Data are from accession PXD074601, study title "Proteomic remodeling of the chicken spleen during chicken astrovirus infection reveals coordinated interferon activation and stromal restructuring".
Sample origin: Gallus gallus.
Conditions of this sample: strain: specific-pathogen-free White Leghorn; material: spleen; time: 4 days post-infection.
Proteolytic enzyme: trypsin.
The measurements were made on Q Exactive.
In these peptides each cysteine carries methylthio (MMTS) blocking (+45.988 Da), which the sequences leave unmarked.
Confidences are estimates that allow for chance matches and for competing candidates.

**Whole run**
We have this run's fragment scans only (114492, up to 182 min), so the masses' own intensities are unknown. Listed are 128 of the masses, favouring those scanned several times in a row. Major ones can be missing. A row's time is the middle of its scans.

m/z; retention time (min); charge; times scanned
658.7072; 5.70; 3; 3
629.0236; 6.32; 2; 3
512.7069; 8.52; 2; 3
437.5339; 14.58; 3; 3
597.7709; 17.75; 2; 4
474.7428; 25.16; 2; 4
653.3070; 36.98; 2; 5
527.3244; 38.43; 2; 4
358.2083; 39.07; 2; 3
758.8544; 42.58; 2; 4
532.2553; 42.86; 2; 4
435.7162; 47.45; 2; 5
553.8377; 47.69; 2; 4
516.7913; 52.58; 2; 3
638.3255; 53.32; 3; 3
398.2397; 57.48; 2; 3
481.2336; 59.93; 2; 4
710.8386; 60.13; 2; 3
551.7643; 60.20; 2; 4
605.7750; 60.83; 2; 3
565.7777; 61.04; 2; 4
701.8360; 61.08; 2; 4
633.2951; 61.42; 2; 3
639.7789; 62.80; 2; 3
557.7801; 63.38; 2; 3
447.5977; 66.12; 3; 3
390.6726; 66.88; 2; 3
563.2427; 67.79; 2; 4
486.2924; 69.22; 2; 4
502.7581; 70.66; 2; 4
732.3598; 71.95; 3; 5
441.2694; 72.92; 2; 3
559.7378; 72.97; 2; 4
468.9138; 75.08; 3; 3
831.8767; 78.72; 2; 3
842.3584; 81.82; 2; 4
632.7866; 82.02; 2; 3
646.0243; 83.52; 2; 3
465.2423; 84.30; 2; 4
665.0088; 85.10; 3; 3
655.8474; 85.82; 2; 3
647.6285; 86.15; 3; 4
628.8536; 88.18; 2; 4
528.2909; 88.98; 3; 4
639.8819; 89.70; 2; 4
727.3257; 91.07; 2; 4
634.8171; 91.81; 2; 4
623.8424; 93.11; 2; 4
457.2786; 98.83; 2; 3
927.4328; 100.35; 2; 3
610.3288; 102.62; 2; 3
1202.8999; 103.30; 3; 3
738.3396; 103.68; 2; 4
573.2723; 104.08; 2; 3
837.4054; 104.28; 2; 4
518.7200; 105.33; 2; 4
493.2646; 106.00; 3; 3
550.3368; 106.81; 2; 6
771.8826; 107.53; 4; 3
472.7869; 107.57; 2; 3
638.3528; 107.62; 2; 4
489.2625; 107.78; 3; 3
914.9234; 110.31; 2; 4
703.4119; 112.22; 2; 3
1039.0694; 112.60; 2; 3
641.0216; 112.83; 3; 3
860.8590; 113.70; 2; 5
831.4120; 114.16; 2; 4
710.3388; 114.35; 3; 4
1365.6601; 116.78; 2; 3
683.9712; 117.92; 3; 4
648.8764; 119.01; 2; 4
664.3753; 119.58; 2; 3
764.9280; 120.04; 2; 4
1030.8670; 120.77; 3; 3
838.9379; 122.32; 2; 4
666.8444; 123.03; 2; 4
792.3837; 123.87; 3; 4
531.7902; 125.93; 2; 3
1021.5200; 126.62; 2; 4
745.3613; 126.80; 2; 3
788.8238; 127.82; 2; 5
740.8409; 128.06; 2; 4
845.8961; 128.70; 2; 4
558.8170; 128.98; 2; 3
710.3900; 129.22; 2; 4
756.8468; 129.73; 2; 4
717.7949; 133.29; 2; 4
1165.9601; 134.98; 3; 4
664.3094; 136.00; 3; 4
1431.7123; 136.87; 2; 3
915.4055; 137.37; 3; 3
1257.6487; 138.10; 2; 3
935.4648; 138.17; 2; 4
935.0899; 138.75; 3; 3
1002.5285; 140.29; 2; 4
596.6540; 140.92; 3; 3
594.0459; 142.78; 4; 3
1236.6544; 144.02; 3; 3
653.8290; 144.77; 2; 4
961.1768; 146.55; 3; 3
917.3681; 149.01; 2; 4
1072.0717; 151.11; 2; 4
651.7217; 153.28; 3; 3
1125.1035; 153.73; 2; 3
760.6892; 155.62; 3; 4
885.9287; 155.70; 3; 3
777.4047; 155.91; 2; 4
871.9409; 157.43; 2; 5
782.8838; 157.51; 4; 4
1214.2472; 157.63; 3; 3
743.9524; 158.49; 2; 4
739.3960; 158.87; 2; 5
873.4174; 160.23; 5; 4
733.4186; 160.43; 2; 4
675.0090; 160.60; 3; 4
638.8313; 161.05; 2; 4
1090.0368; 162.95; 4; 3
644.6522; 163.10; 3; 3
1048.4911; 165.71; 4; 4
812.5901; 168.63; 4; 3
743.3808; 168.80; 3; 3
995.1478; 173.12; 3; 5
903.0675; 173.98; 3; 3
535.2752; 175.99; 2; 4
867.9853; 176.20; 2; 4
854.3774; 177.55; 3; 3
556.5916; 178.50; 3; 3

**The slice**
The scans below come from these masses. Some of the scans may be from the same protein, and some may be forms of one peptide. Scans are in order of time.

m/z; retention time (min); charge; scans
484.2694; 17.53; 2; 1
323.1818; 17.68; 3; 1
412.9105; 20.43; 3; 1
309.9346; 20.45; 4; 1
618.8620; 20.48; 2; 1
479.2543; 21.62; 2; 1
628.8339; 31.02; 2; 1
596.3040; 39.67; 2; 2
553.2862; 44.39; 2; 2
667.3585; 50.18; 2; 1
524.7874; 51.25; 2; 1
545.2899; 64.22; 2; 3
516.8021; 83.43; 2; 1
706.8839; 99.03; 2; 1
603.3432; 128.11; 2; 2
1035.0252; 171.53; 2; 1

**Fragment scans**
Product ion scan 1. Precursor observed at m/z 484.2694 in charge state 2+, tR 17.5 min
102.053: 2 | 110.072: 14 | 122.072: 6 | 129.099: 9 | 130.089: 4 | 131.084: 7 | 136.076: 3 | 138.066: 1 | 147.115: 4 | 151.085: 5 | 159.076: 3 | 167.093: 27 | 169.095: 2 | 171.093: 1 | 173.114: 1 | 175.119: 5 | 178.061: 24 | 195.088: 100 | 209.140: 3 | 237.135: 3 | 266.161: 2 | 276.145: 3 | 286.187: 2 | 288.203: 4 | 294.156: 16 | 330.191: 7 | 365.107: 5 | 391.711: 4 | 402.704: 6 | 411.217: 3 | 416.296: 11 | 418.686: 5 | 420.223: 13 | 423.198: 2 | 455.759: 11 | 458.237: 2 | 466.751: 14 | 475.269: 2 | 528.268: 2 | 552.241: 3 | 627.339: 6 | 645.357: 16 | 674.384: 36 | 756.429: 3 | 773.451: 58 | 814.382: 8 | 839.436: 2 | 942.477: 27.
Putative peptide: GHVEELRK, 99%
Protein: Apolipoprotein A-I (APOA1, P08250)
Fragment matches:
imm E	102.053
imm H	110.072
y1	147.115
a2	167.093
b2	195.088
int HV-CO	209.140
int HV	237.135
a3	266.161
b3-H2O	276.145
y2-NH3	286.187
b3	294.156
b7-NH3 2+	402.704
b7 2+	411.217
y3	416.296
b4	423.198
y7 2+	455.759
p-H2O 2+	475.269
b5	552.241
y5	674.384
y6-NH3	756.429
y6	773.451

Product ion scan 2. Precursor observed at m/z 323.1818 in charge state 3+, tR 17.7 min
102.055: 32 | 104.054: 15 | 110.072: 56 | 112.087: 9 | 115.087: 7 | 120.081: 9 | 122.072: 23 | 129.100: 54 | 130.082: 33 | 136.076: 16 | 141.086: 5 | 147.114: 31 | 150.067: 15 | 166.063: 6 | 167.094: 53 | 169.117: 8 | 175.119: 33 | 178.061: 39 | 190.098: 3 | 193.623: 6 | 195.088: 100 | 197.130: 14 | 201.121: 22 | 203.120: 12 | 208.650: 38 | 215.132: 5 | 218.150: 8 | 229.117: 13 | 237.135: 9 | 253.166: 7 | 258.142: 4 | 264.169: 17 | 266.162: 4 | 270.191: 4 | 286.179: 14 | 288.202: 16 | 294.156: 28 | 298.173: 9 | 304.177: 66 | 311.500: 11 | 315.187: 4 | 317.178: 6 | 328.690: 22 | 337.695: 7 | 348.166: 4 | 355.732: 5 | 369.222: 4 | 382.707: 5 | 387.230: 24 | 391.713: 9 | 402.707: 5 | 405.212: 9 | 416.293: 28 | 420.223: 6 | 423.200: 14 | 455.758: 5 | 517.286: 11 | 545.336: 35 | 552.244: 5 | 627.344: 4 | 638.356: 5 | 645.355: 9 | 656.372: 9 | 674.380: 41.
Same neutral mass as scan 1, at another charge and at about the same time. Recurring here: scan 1's b2, b3, b4, b5, y1, y3, y5 and y7 2+.
Putative peptide: GHVEELRK, 99%
Protein: Apolipoprotein A-I (APOA1, P08250)
Fragment matches:
imm E	102.055
imm H	110.072
imm R-NH3	112.087
y1	147.114
a2	167.094
b2	195.088
int VE-CO	201.121
y3 2+	208.650
int VE	229.117
int HV	237.135
y4-H2O 2+	264.169
a3	266.162
int LR	270.191
b3	294.156
y7 3+	304.177
p-H2O 3+	317.178
y5-H2O 2+	328.690
y5 2+	337.695
y6 2+	387.230
b7-NH3 2+	402.707
y3	416.293
b4	423.200
y7 2+	455.758
y4	545.336
b5	552.244
y5-H2O	656.372
y5	674.380

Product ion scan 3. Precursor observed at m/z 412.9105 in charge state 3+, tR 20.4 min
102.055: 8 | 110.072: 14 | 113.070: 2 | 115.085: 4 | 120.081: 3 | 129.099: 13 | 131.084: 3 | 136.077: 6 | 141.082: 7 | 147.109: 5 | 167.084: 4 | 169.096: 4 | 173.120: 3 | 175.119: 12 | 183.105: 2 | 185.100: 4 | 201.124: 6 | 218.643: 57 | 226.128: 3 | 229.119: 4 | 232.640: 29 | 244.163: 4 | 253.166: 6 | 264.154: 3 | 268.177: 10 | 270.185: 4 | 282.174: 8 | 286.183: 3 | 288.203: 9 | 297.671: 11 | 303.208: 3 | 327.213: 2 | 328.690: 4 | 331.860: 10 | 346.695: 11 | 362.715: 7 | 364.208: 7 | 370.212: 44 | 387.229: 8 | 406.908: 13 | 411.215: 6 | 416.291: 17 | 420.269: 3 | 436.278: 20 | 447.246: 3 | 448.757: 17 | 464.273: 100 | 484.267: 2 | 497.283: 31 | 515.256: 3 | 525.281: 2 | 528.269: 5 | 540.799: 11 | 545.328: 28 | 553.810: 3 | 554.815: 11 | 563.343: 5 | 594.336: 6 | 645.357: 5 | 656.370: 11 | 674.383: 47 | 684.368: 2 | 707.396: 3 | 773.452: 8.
Compared with scan 1, the neutral mass is about 269.19 Da heavier. Shared peaks include that scan's y5 and y6. Shifted by that mass: that scan's b2 to 464.273 (b4 here), b3 to 563.343 (b5 here).
Putative peptide: LRGHVEELRK, 99%
Protein: Apolipoprotein A-I (APOA1, P08250)
Fragment matches:
imm E	102.055
imm H	110.072
int VE-CO	201.124
int VE	229.119
b4 2+	232.640
b2-NH3	253.166
b5 2+	282.174
b3	327.213
y5-H2O 2+	328.690
b6 2+	346.695
y6 2+	387.229
p-H2O 3+	406.908
b7 2+	411.215
a4	436.278
b4-NH3	447.246
b4	464.273
y8 2+	484.267
b5-H2O	545.328
y9-NH3 2+	553.810
b5	563.343
y5-H2O	656.370
y5	674.383
y6	773.452

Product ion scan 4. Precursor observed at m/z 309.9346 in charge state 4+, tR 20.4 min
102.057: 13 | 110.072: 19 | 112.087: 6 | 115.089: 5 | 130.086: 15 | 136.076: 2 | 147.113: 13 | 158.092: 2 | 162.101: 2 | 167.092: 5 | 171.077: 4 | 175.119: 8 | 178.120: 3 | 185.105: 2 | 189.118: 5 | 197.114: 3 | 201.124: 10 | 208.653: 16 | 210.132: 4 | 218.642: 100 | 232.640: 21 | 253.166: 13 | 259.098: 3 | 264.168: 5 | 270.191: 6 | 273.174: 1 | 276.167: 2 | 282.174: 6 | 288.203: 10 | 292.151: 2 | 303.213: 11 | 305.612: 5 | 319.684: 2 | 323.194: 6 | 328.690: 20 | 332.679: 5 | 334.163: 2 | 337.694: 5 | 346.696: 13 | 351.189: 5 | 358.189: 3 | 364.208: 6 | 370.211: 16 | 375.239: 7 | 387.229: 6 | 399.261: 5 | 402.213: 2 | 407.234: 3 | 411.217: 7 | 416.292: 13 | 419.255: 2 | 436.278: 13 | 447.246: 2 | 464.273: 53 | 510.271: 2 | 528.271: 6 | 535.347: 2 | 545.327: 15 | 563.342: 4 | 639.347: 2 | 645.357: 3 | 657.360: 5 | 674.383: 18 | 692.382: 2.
Same neutral mass as scan 3, in a different charge state and at about the same time. Shared peaks include scan 3's b4, b4 2+, b5, b5 2+, b6 2+, b7 2+, y5 and y6 2+.
Putative peptide: LRGHVEELRK, 99%
Protein: Apolipoprotein A-I (APOA1, P08250)
Fragment matches:
imm E	102.057
imm H	110.072
imm R-NH3	112.087
y1-NH3	130.086
y1	147.113
y3 2+	208.653
b4 2+	232.640
b2-NH3	253.166
y4-H2O 2+	264.168
b2	270.191
y4 2+	273.174
b5 2+	282.174
y2	303.213
y5-H2O 2+	328.690
y5 2+	337.694
b6 2+	346.696
int RGH	351.189
b9 3+	364.208
y6 2+	387.229
b7-H2O 2+	402.213
b7 2+	411.217
a4	436.278
b4-NH3	447.246
b4	464.273
a5	535.347
b5-H2O	545.327
b5	563.342
y5-NH3	657.360
y5	674.383
b6	692.382

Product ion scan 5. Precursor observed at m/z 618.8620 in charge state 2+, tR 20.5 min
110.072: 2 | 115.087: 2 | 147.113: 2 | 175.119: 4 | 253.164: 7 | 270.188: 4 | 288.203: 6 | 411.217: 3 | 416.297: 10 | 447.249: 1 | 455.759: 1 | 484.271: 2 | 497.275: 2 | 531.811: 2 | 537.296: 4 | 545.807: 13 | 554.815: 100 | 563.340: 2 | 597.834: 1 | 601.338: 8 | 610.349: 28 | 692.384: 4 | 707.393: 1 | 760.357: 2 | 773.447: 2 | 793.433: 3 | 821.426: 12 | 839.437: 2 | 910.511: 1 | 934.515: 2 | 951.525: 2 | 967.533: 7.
The same neutral mass as scan 4, in a different charge state and at about the same time. Shared peaks include that scan's b5, b6, b7 2+ and y1.
Putative peptide: LRGHVEELRK, 99%
Protein: Apolipoprotein A-I (APOA1, P08250)
Fragment matches:
imm H	110.072
y1	147.113
b2-NH3	253.164
b7 2+	411.217
y3	416.297
b4-NH3	447.249
y7 2+	455.759
y8 2+	484.271
b9-NH3 2+	537.296
b9 2+	545.807
b5	563.340
p-NH3 2+	610.349
b6	692.384
y6	773.447
a7	793.433
b7	821.426
y7	910.511
b8	934.515
y8	967.533

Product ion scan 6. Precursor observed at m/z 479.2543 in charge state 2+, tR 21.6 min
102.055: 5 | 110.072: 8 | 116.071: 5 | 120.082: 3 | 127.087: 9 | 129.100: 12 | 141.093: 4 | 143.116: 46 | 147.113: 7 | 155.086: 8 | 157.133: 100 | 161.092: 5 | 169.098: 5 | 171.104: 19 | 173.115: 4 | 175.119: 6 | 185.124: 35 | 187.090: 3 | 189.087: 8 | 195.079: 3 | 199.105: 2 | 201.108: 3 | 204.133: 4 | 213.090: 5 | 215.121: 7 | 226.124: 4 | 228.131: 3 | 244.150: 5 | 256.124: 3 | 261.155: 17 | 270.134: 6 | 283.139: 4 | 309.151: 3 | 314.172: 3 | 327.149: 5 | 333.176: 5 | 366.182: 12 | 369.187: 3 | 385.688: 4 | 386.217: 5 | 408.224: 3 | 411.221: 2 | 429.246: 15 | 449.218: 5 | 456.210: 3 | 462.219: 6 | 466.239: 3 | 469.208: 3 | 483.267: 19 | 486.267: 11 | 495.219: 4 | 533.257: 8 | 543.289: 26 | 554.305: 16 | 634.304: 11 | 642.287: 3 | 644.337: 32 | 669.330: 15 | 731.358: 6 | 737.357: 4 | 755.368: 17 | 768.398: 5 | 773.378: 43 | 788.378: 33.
Putative peptide: AIETGGPAGGK, 99%
Protein: Poly [ADP-ribose] polymerase (PARP1, A0A8V0Z8L1)
Fragment matches:
imm E	102.055
y1	147.113
a2	157.133
y2	204.133
y3	261.155
int GGPA	283.139
b3	314.172
y5	429.246
y6	486.267
y7	543.289
y8	644.337
y9-H2O	755.368
y9	773.378

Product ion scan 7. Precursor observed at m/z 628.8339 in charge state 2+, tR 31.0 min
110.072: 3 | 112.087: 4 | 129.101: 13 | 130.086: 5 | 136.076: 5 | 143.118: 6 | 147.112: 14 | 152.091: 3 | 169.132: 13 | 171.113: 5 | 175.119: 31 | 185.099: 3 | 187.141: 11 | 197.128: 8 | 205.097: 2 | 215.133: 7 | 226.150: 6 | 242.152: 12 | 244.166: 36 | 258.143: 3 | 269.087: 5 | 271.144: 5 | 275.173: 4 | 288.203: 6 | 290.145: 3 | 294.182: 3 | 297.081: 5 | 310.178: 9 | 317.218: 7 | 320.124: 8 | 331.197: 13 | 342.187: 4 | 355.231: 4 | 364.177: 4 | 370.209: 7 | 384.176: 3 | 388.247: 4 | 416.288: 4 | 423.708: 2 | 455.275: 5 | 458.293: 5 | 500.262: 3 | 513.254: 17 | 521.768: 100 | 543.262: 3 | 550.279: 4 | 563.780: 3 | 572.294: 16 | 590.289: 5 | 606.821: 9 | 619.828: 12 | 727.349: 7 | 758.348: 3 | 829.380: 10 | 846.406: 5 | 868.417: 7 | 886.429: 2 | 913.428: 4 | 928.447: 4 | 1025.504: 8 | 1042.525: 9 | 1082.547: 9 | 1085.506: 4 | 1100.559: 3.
Putative peptide: LTPVAEEARDR, 99%
Protein: Apolipoprotein A-I (APOA1, P08250)
Fragment matches:
imm R-NH3	112.087
int VA-CO	143.118
int VA	171.113
y1	175.119
a2	187.141
b2-H2O	197.128
y2	290.145
b3-H2O	294.182
y7 2+	423.708
y4-NH3	500.262
y9-NH3 2+	513.254
y9 2+	521.768
y10-NH3 2+	563.780
y10 2+	572.294
p-H2O 2+	619.828
y6-NH3	758.348
y7-NH3	829.380
y7	846.406
y8-NH3	928.447
y9-NH3	1025.504
y9	1042.525
b10	1082.547

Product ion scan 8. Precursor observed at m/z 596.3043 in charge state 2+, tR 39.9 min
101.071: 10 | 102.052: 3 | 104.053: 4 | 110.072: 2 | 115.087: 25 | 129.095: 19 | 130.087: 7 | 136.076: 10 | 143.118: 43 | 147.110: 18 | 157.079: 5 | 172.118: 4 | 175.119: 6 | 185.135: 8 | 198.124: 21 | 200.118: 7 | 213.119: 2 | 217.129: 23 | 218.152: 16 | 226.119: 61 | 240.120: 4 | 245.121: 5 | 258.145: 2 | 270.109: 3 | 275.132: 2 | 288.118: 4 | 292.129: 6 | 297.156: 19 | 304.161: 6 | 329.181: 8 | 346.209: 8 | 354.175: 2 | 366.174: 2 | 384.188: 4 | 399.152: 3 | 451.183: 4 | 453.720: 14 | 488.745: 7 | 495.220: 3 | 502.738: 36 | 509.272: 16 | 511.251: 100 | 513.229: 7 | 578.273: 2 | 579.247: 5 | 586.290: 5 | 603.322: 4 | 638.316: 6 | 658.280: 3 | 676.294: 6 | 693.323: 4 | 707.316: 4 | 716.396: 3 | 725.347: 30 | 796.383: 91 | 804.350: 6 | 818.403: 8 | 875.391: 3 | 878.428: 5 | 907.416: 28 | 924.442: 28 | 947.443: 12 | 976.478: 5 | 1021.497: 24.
Putative peptide: GIPQASEYQAK, 99%
Protein: Apolipoprotein A-I (APOA1, P08250)
Fragment matches:
imm Q	101.071
y1-NH3	130.087
imm Y	136.076
a2	143.118
int PQ-CO	198.124
y2	218.152
int PQ	226.119
int ASE-H2O	270.109
int ASE	288.118
int YQ	292.129
int PQA	297.156
y3-NH3	329.181
y3	346.209
y6-H2O 2+	354.175
int PQAS	384.188
int ASEY	451.183
y8-H2O 2+	453.720
y9-NH3 2+	502.738
y4	509.272
y9 2+	511.251
int PQASE	513.229
y5	638.316
int PQASEY	676.294
y6	725.347
y7	796.383
y8-NH3	907.416
y8	924.442
y9	1021.497

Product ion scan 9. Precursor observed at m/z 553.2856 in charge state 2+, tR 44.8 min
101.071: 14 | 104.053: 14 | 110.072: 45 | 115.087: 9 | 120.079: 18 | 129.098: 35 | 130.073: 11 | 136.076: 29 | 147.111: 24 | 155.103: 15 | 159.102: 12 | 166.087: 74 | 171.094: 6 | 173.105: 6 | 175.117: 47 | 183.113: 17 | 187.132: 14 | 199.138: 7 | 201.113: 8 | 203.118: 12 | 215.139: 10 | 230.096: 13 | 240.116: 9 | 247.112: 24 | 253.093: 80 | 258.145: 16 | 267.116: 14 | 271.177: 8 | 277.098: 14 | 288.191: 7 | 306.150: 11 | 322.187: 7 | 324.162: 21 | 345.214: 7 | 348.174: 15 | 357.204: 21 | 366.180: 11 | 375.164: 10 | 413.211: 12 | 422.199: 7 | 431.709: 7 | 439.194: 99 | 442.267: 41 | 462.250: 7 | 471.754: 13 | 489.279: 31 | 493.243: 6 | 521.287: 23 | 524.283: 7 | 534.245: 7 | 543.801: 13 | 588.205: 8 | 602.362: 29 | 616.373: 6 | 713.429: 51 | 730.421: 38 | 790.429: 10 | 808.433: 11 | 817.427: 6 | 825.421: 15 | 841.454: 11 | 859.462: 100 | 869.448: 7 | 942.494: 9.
Putative peptide: VM[Oxidation]EQLSNLR, 98%
Protein: Apolipoprotein A-I (APOA1, P08250)
Fragment matches:
imm Q	101.071
imm M	104.053
y1	175.117
b2-CH4SO	183.113
b2	247.112
y2-NH3	271.177
y6-NH3 2+	357.204
y4	489.279
p-CH4SO 2+	521.287
y5	602.362
y6	730.421
y7-H2O	841.454
y7	859.462

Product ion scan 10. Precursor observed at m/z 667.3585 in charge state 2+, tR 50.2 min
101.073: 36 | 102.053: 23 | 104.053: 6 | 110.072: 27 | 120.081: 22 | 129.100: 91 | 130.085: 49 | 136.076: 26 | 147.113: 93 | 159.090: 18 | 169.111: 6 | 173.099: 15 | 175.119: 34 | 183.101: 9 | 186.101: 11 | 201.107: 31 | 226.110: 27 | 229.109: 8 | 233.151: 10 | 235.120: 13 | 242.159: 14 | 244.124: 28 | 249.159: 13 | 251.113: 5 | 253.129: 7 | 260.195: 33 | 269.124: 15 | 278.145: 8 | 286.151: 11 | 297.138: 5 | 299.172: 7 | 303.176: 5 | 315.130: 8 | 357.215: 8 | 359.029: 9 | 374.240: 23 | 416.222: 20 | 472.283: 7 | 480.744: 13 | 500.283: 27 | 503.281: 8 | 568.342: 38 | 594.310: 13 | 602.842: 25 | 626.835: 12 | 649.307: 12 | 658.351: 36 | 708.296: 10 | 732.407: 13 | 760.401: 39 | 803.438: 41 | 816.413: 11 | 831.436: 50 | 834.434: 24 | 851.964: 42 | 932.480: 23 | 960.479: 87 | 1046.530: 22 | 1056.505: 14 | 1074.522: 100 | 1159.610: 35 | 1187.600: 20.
Putative peptide: ERLTPYAENLK, 99%
Protein: Apolipoprotein A-I (APOA1, P08250)
Fragment matches:
a1	102.053
y1-NH3	130.085
imm Y	136.076
y1	147.113
y2	260.195
b2-NH3	269.124
b2	286.151
b5 2+	299.172
int AEN	315.130
y3-NH3	357.215
y3	374.240
b7 2+	416.222
b8 2+	480.744
b4	500.283
y4	503.281
b10 2+	594.310
y10 2+	602.842
p-H2O 2+	658.351
a6	732.407
b6	760.401
a7	803.438
b7	831.436
y7	834.434
a8	932.480
b8	960.479
a9	1046.530
b9-H2O	1056.505
b9	1074.522
a10	1159.610
b10	1187.600

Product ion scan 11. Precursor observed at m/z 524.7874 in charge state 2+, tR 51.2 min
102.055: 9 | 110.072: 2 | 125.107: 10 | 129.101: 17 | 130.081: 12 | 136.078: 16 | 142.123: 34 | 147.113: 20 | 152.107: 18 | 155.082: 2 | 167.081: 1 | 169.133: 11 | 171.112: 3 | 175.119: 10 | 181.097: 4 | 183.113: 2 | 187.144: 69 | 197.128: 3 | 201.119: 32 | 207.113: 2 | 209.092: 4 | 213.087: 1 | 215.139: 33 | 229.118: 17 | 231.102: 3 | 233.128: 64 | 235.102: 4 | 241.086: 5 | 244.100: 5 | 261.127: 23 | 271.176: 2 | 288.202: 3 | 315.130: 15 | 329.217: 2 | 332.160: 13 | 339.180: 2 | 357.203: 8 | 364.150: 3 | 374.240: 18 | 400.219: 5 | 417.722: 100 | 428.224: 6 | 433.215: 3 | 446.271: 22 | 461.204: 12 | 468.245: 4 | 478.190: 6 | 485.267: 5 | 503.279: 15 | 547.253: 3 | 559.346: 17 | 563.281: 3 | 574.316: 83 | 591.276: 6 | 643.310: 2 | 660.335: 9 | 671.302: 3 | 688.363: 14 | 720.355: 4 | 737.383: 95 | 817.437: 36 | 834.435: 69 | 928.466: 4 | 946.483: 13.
Compared with scan 10, the neutral mass is about 285.14 Da lighter. The peaks in common include scan 10's y1, y3, y4 and y7. Shifted by that mass: that scan's b4 to 215.139 (b2 here).
Putative peptide: LTPYAENLK, 99%
Protein: Apolipoprotein A-I (APOA1, P08250)
Fragment matches:
imm E	102.055
y1-H2O	129.101
imm Y	136.078
y1	147.113
a2	187.144
b2-H2O	197.128
b2	215.139
int AEN	315.130
int PYA	332.160
int YAE	364.150
y3	374.240
y7 2+	417.722
int PYAE	461.204
y8 2+	468.245
int YAEN	478.190
y4-H2O	485.267
y4	503.279
y5	574.316
y6-NH3	720.355
y6	737.383
y7	834.435

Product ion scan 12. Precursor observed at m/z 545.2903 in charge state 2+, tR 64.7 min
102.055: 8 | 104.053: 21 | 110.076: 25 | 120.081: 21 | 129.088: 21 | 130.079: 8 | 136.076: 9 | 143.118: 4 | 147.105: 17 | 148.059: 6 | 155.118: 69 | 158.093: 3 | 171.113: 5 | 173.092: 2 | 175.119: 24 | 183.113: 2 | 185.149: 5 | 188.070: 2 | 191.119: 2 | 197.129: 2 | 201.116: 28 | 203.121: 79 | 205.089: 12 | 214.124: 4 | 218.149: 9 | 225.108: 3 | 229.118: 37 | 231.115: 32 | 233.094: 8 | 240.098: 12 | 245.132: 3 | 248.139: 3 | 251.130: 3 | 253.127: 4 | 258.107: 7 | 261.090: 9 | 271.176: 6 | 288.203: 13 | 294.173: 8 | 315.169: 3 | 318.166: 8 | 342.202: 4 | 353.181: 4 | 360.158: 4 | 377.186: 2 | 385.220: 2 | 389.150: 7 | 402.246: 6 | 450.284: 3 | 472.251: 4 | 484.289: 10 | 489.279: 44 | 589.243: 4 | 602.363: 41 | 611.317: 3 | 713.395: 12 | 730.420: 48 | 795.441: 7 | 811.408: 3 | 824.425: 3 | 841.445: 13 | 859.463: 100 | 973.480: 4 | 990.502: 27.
Relative to scan 9, this peptide measures about 15.99 Da lighter. Recurring here: scan 9's y1, y4, y5, y6 and y7. Moved by the same mass: scan 9's b2 to 231.115.
Putative peptide: VMEQLSNLR, 99%
Protein: Apolipoprotein A-I (APOA1, P08250)
Fragment matches:
imm E	102.055
imm M	104.053
y1-NH3	158.093
y1	175.119
a2	203.121
b2	231.115
int ME-CO	233.094
int EQ-H2O	240.098
int EQ	258.107
int ME	261.090
y2-NH3	271.176
y2	288.203
int LSN	315.169
b3	360.158
y3-NH3	385.220
int MEQ	389.150
y3	402.246
y4-NH3	472.251
y4	489.279
y5	602.363
y6-NH3	713.395
y6	730.420
y7-H2O	841.445
y7	859.463
y8-NH3	973.480
y8	990.502

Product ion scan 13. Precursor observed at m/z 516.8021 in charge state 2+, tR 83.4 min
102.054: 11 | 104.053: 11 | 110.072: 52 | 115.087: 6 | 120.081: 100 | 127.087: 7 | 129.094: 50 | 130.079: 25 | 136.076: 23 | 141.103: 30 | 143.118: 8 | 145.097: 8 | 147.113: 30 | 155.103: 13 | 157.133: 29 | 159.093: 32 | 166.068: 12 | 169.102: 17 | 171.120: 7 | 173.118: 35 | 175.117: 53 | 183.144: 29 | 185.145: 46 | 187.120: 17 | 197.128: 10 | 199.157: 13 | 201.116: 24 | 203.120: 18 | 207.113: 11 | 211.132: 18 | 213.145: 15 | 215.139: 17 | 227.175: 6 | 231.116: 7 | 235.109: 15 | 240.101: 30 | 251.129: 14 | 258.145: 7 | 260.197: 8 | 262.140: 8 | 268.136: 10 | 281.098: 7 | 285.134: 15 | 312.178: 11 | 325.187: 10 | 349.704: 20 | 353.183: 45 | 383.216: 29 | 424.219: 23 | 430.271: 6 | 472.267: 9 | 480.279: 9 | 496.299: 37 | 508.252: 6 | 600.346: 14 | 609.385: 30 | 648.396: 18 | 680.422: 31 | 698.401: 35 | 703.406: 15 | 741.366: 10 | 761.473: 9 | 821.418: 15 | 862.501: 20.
Putative peptide: [Gln->pyro-Glu]-QQLALLAHR, 99%
Protein: MCM N-terminal domain-containing protein (A0A8V0X5A6)
Fragment matches:
imm H	110.072
y1	175.117
b2	240.101
y2	312.178
a3	325.187
b3	353.183
y3	383.216
b4	424.219
y4	496.299
y5	609.385
y6	680.422

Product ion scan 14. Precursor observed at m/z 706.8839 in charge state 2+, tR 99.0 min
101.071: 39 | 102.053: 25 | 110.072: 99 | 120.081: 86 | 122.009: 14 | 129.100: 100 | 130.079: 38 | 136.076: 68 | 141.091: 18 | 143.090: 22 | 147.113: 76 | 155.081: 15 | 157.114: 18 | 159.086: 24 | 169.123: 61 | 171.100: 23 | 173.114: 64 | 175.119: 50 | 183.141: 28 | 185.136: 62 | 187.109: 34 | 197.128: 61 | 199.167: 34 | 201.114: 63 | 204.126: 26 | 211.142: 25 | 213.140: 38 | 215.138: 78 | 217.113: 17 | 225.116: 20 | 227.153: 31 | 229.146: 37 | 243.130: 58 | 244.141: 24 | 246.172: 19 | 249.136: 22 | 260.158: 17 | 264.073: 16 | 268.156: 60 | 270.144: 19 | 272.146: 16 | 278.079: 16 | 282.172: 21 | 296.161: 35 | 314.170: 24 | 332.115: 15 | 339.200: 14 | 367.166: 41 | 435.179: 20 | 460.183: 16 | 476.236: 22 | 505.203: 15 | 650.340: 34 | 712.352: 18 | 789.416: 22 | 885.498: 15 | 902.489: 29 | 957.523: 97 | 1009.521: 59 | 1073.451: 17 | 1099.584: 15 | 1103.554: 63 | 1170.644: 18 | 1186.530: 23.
Putative peptide: ELAAAPALSLDDVK, 90%
Protein: Nuclear receptor coactivator (NCOA1, Q5F393)
Fragment matches:
a1	102.053
y1	147.113
a2	215.138
b2	243.130
b3-H2O	296.161
b3	314.170
y4	476.236
y9	957.523
y11	1099.584
y12	1170.644

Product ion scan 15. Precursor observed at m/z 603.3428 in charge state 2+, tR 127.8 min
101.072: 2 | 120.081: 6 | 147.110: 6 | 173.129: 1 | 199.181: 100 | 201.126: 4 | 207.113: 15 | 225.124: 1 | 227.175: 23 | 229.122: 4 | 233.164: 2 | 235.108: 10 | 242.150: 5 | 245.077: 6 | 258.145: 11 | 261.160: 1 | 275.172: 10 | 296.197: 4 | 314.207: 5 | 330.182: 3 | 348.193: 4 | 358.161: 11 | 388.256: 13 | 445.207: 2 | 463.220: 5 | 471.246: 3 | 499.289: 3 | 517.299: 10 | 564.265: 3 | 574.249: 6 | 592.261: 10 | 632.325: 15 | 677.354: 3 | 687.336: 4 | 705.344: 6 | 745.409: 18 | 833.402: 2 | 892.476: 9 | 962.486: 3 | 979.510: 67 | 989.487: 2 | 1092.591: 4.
Putative peptide: LISFLDELQK, 99%
Protein: Apolipoprotein A-I (APOA1, P08250)
Fragment matches:
imm Q	101.072
imm F	120.081
y1	147.110
a2	199.181
int SF-CO	207.113
b2	227.175
int FL-CO	233.164
int SF	235.108
int LQ	242.150
int DE	245.077
y2-NH3	258.145
int FL	261.160
y2	275.172
b3-H2O	296.197
b3	314.207
int ISF-H2O	330.182
int ISF	348.193
int LDE	358.161
y3	388.256
int SFLD	463.220
int LDEL	471.246
y4-H2O	499.289
y4	517.299
y5	632.325
y6	745.409
y7	892.476
y8-NH3	962.486
y8	979.510
y9	1092.591

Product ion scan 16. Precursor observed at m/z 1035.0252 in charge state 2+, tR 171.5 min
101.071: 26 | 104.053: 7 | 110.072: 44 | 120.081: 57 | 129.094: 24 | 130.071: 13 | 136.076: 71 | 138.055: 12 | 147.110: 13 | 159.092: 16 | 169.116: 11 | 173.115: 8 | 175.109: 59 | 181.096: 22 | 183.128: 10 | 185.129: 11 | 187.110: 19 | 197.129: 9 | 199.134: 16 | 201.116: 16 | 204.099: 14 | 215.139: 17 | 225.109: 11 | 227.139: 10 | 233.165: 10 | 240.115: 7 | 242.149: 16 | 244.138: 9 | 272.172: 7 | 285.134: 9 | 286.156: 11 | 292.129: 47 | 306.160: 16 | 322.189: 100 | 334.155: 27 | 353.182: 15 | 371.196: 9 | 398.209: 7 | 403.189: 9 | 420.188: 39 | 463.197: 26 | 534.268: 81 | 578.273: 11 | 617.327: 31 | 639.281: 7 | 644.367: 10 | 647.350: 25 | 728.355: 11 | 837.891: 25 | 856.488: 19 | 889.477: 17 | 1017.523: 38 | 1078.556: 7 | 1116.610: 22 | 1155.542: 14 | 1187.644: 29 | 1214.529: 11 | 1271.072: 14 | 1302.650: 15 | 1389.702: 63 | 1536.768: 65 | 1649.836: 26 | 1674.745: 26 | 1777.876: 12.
Putative peptide: YQQLFSDAVQELLPDFR, 99%
Protein: MCM N-terminal domain-containing protein (A0A8V0X5A6)
Fragment matches:
imm Q	101.071
imm F	120.081
imm Y	136.076
int QL	242.149
b2	292.129
y2	322.189
b3	420.188
y4	534.268
y5	647.350
y7	889.477
y8	1017.523
y9	1116.610
y10	1187.644
y11	1302.650
y12	1389.702
y13	1536.768
y14	1649.836

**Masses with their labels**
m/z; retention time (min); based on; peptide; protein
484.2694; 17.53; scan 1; GHVEELRK; APOA1
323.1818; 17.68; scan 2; GHVEELRK; APOA1
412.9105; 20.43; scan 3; LRGHVEELRK; APOA1
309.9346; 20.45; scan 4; LRGHVEELRK; APOA1
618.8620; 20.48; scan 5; LRGHVEELRK; APOA1
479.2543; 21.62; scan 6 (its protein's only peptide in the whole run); AIETGGPAGGK; PARP1 (rests on one peptide)
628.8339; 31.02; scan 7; LTPVAEEARDR; APOA1
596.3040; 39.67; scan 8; GIPQASEYQAK; APOA1
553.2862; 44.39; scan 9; VM[Oxidation]EQLSNLR; APOA1
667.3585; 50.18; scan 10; ERLTPYAENLK; APOA1
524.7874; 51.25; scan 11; LTPYAENLK; APOA1
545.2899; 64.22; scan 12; VMEQLSNLR; APOA1
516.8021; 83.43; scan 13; [Gln->pyro-Glu]-QQLALLAHR; MCM N-terminal domain-containing protein (A0A8V0X5A6)
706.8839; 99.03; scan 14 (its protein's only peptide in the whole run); ELAAAPALSLDDVK; NCOA1 (rests on one peptide)
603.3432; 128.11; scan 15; LISFLDELQK; APOA1
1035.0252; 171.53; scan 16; YQQLFSDAVQELLPDFR; MCM N-terminal domain-containing protein (A0A8V0X5A6)

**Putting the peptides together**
- Scans 1, 2, 3, 4, 5, 7, 8, 9, 10, 11, 12 and 15: 8 peptides of Apolipoprotein A-I (APOA1, P08250). These scans cover residues 164-184, 208-227, 239-249 and 252-261 of its 264 residues.
- Scans 13 and 16: 2 peptides of MCM N-terminal domain-containing protein (A0A8V0X5A6). These scans cover residues 34-42 and 72-88 of its 133 residues.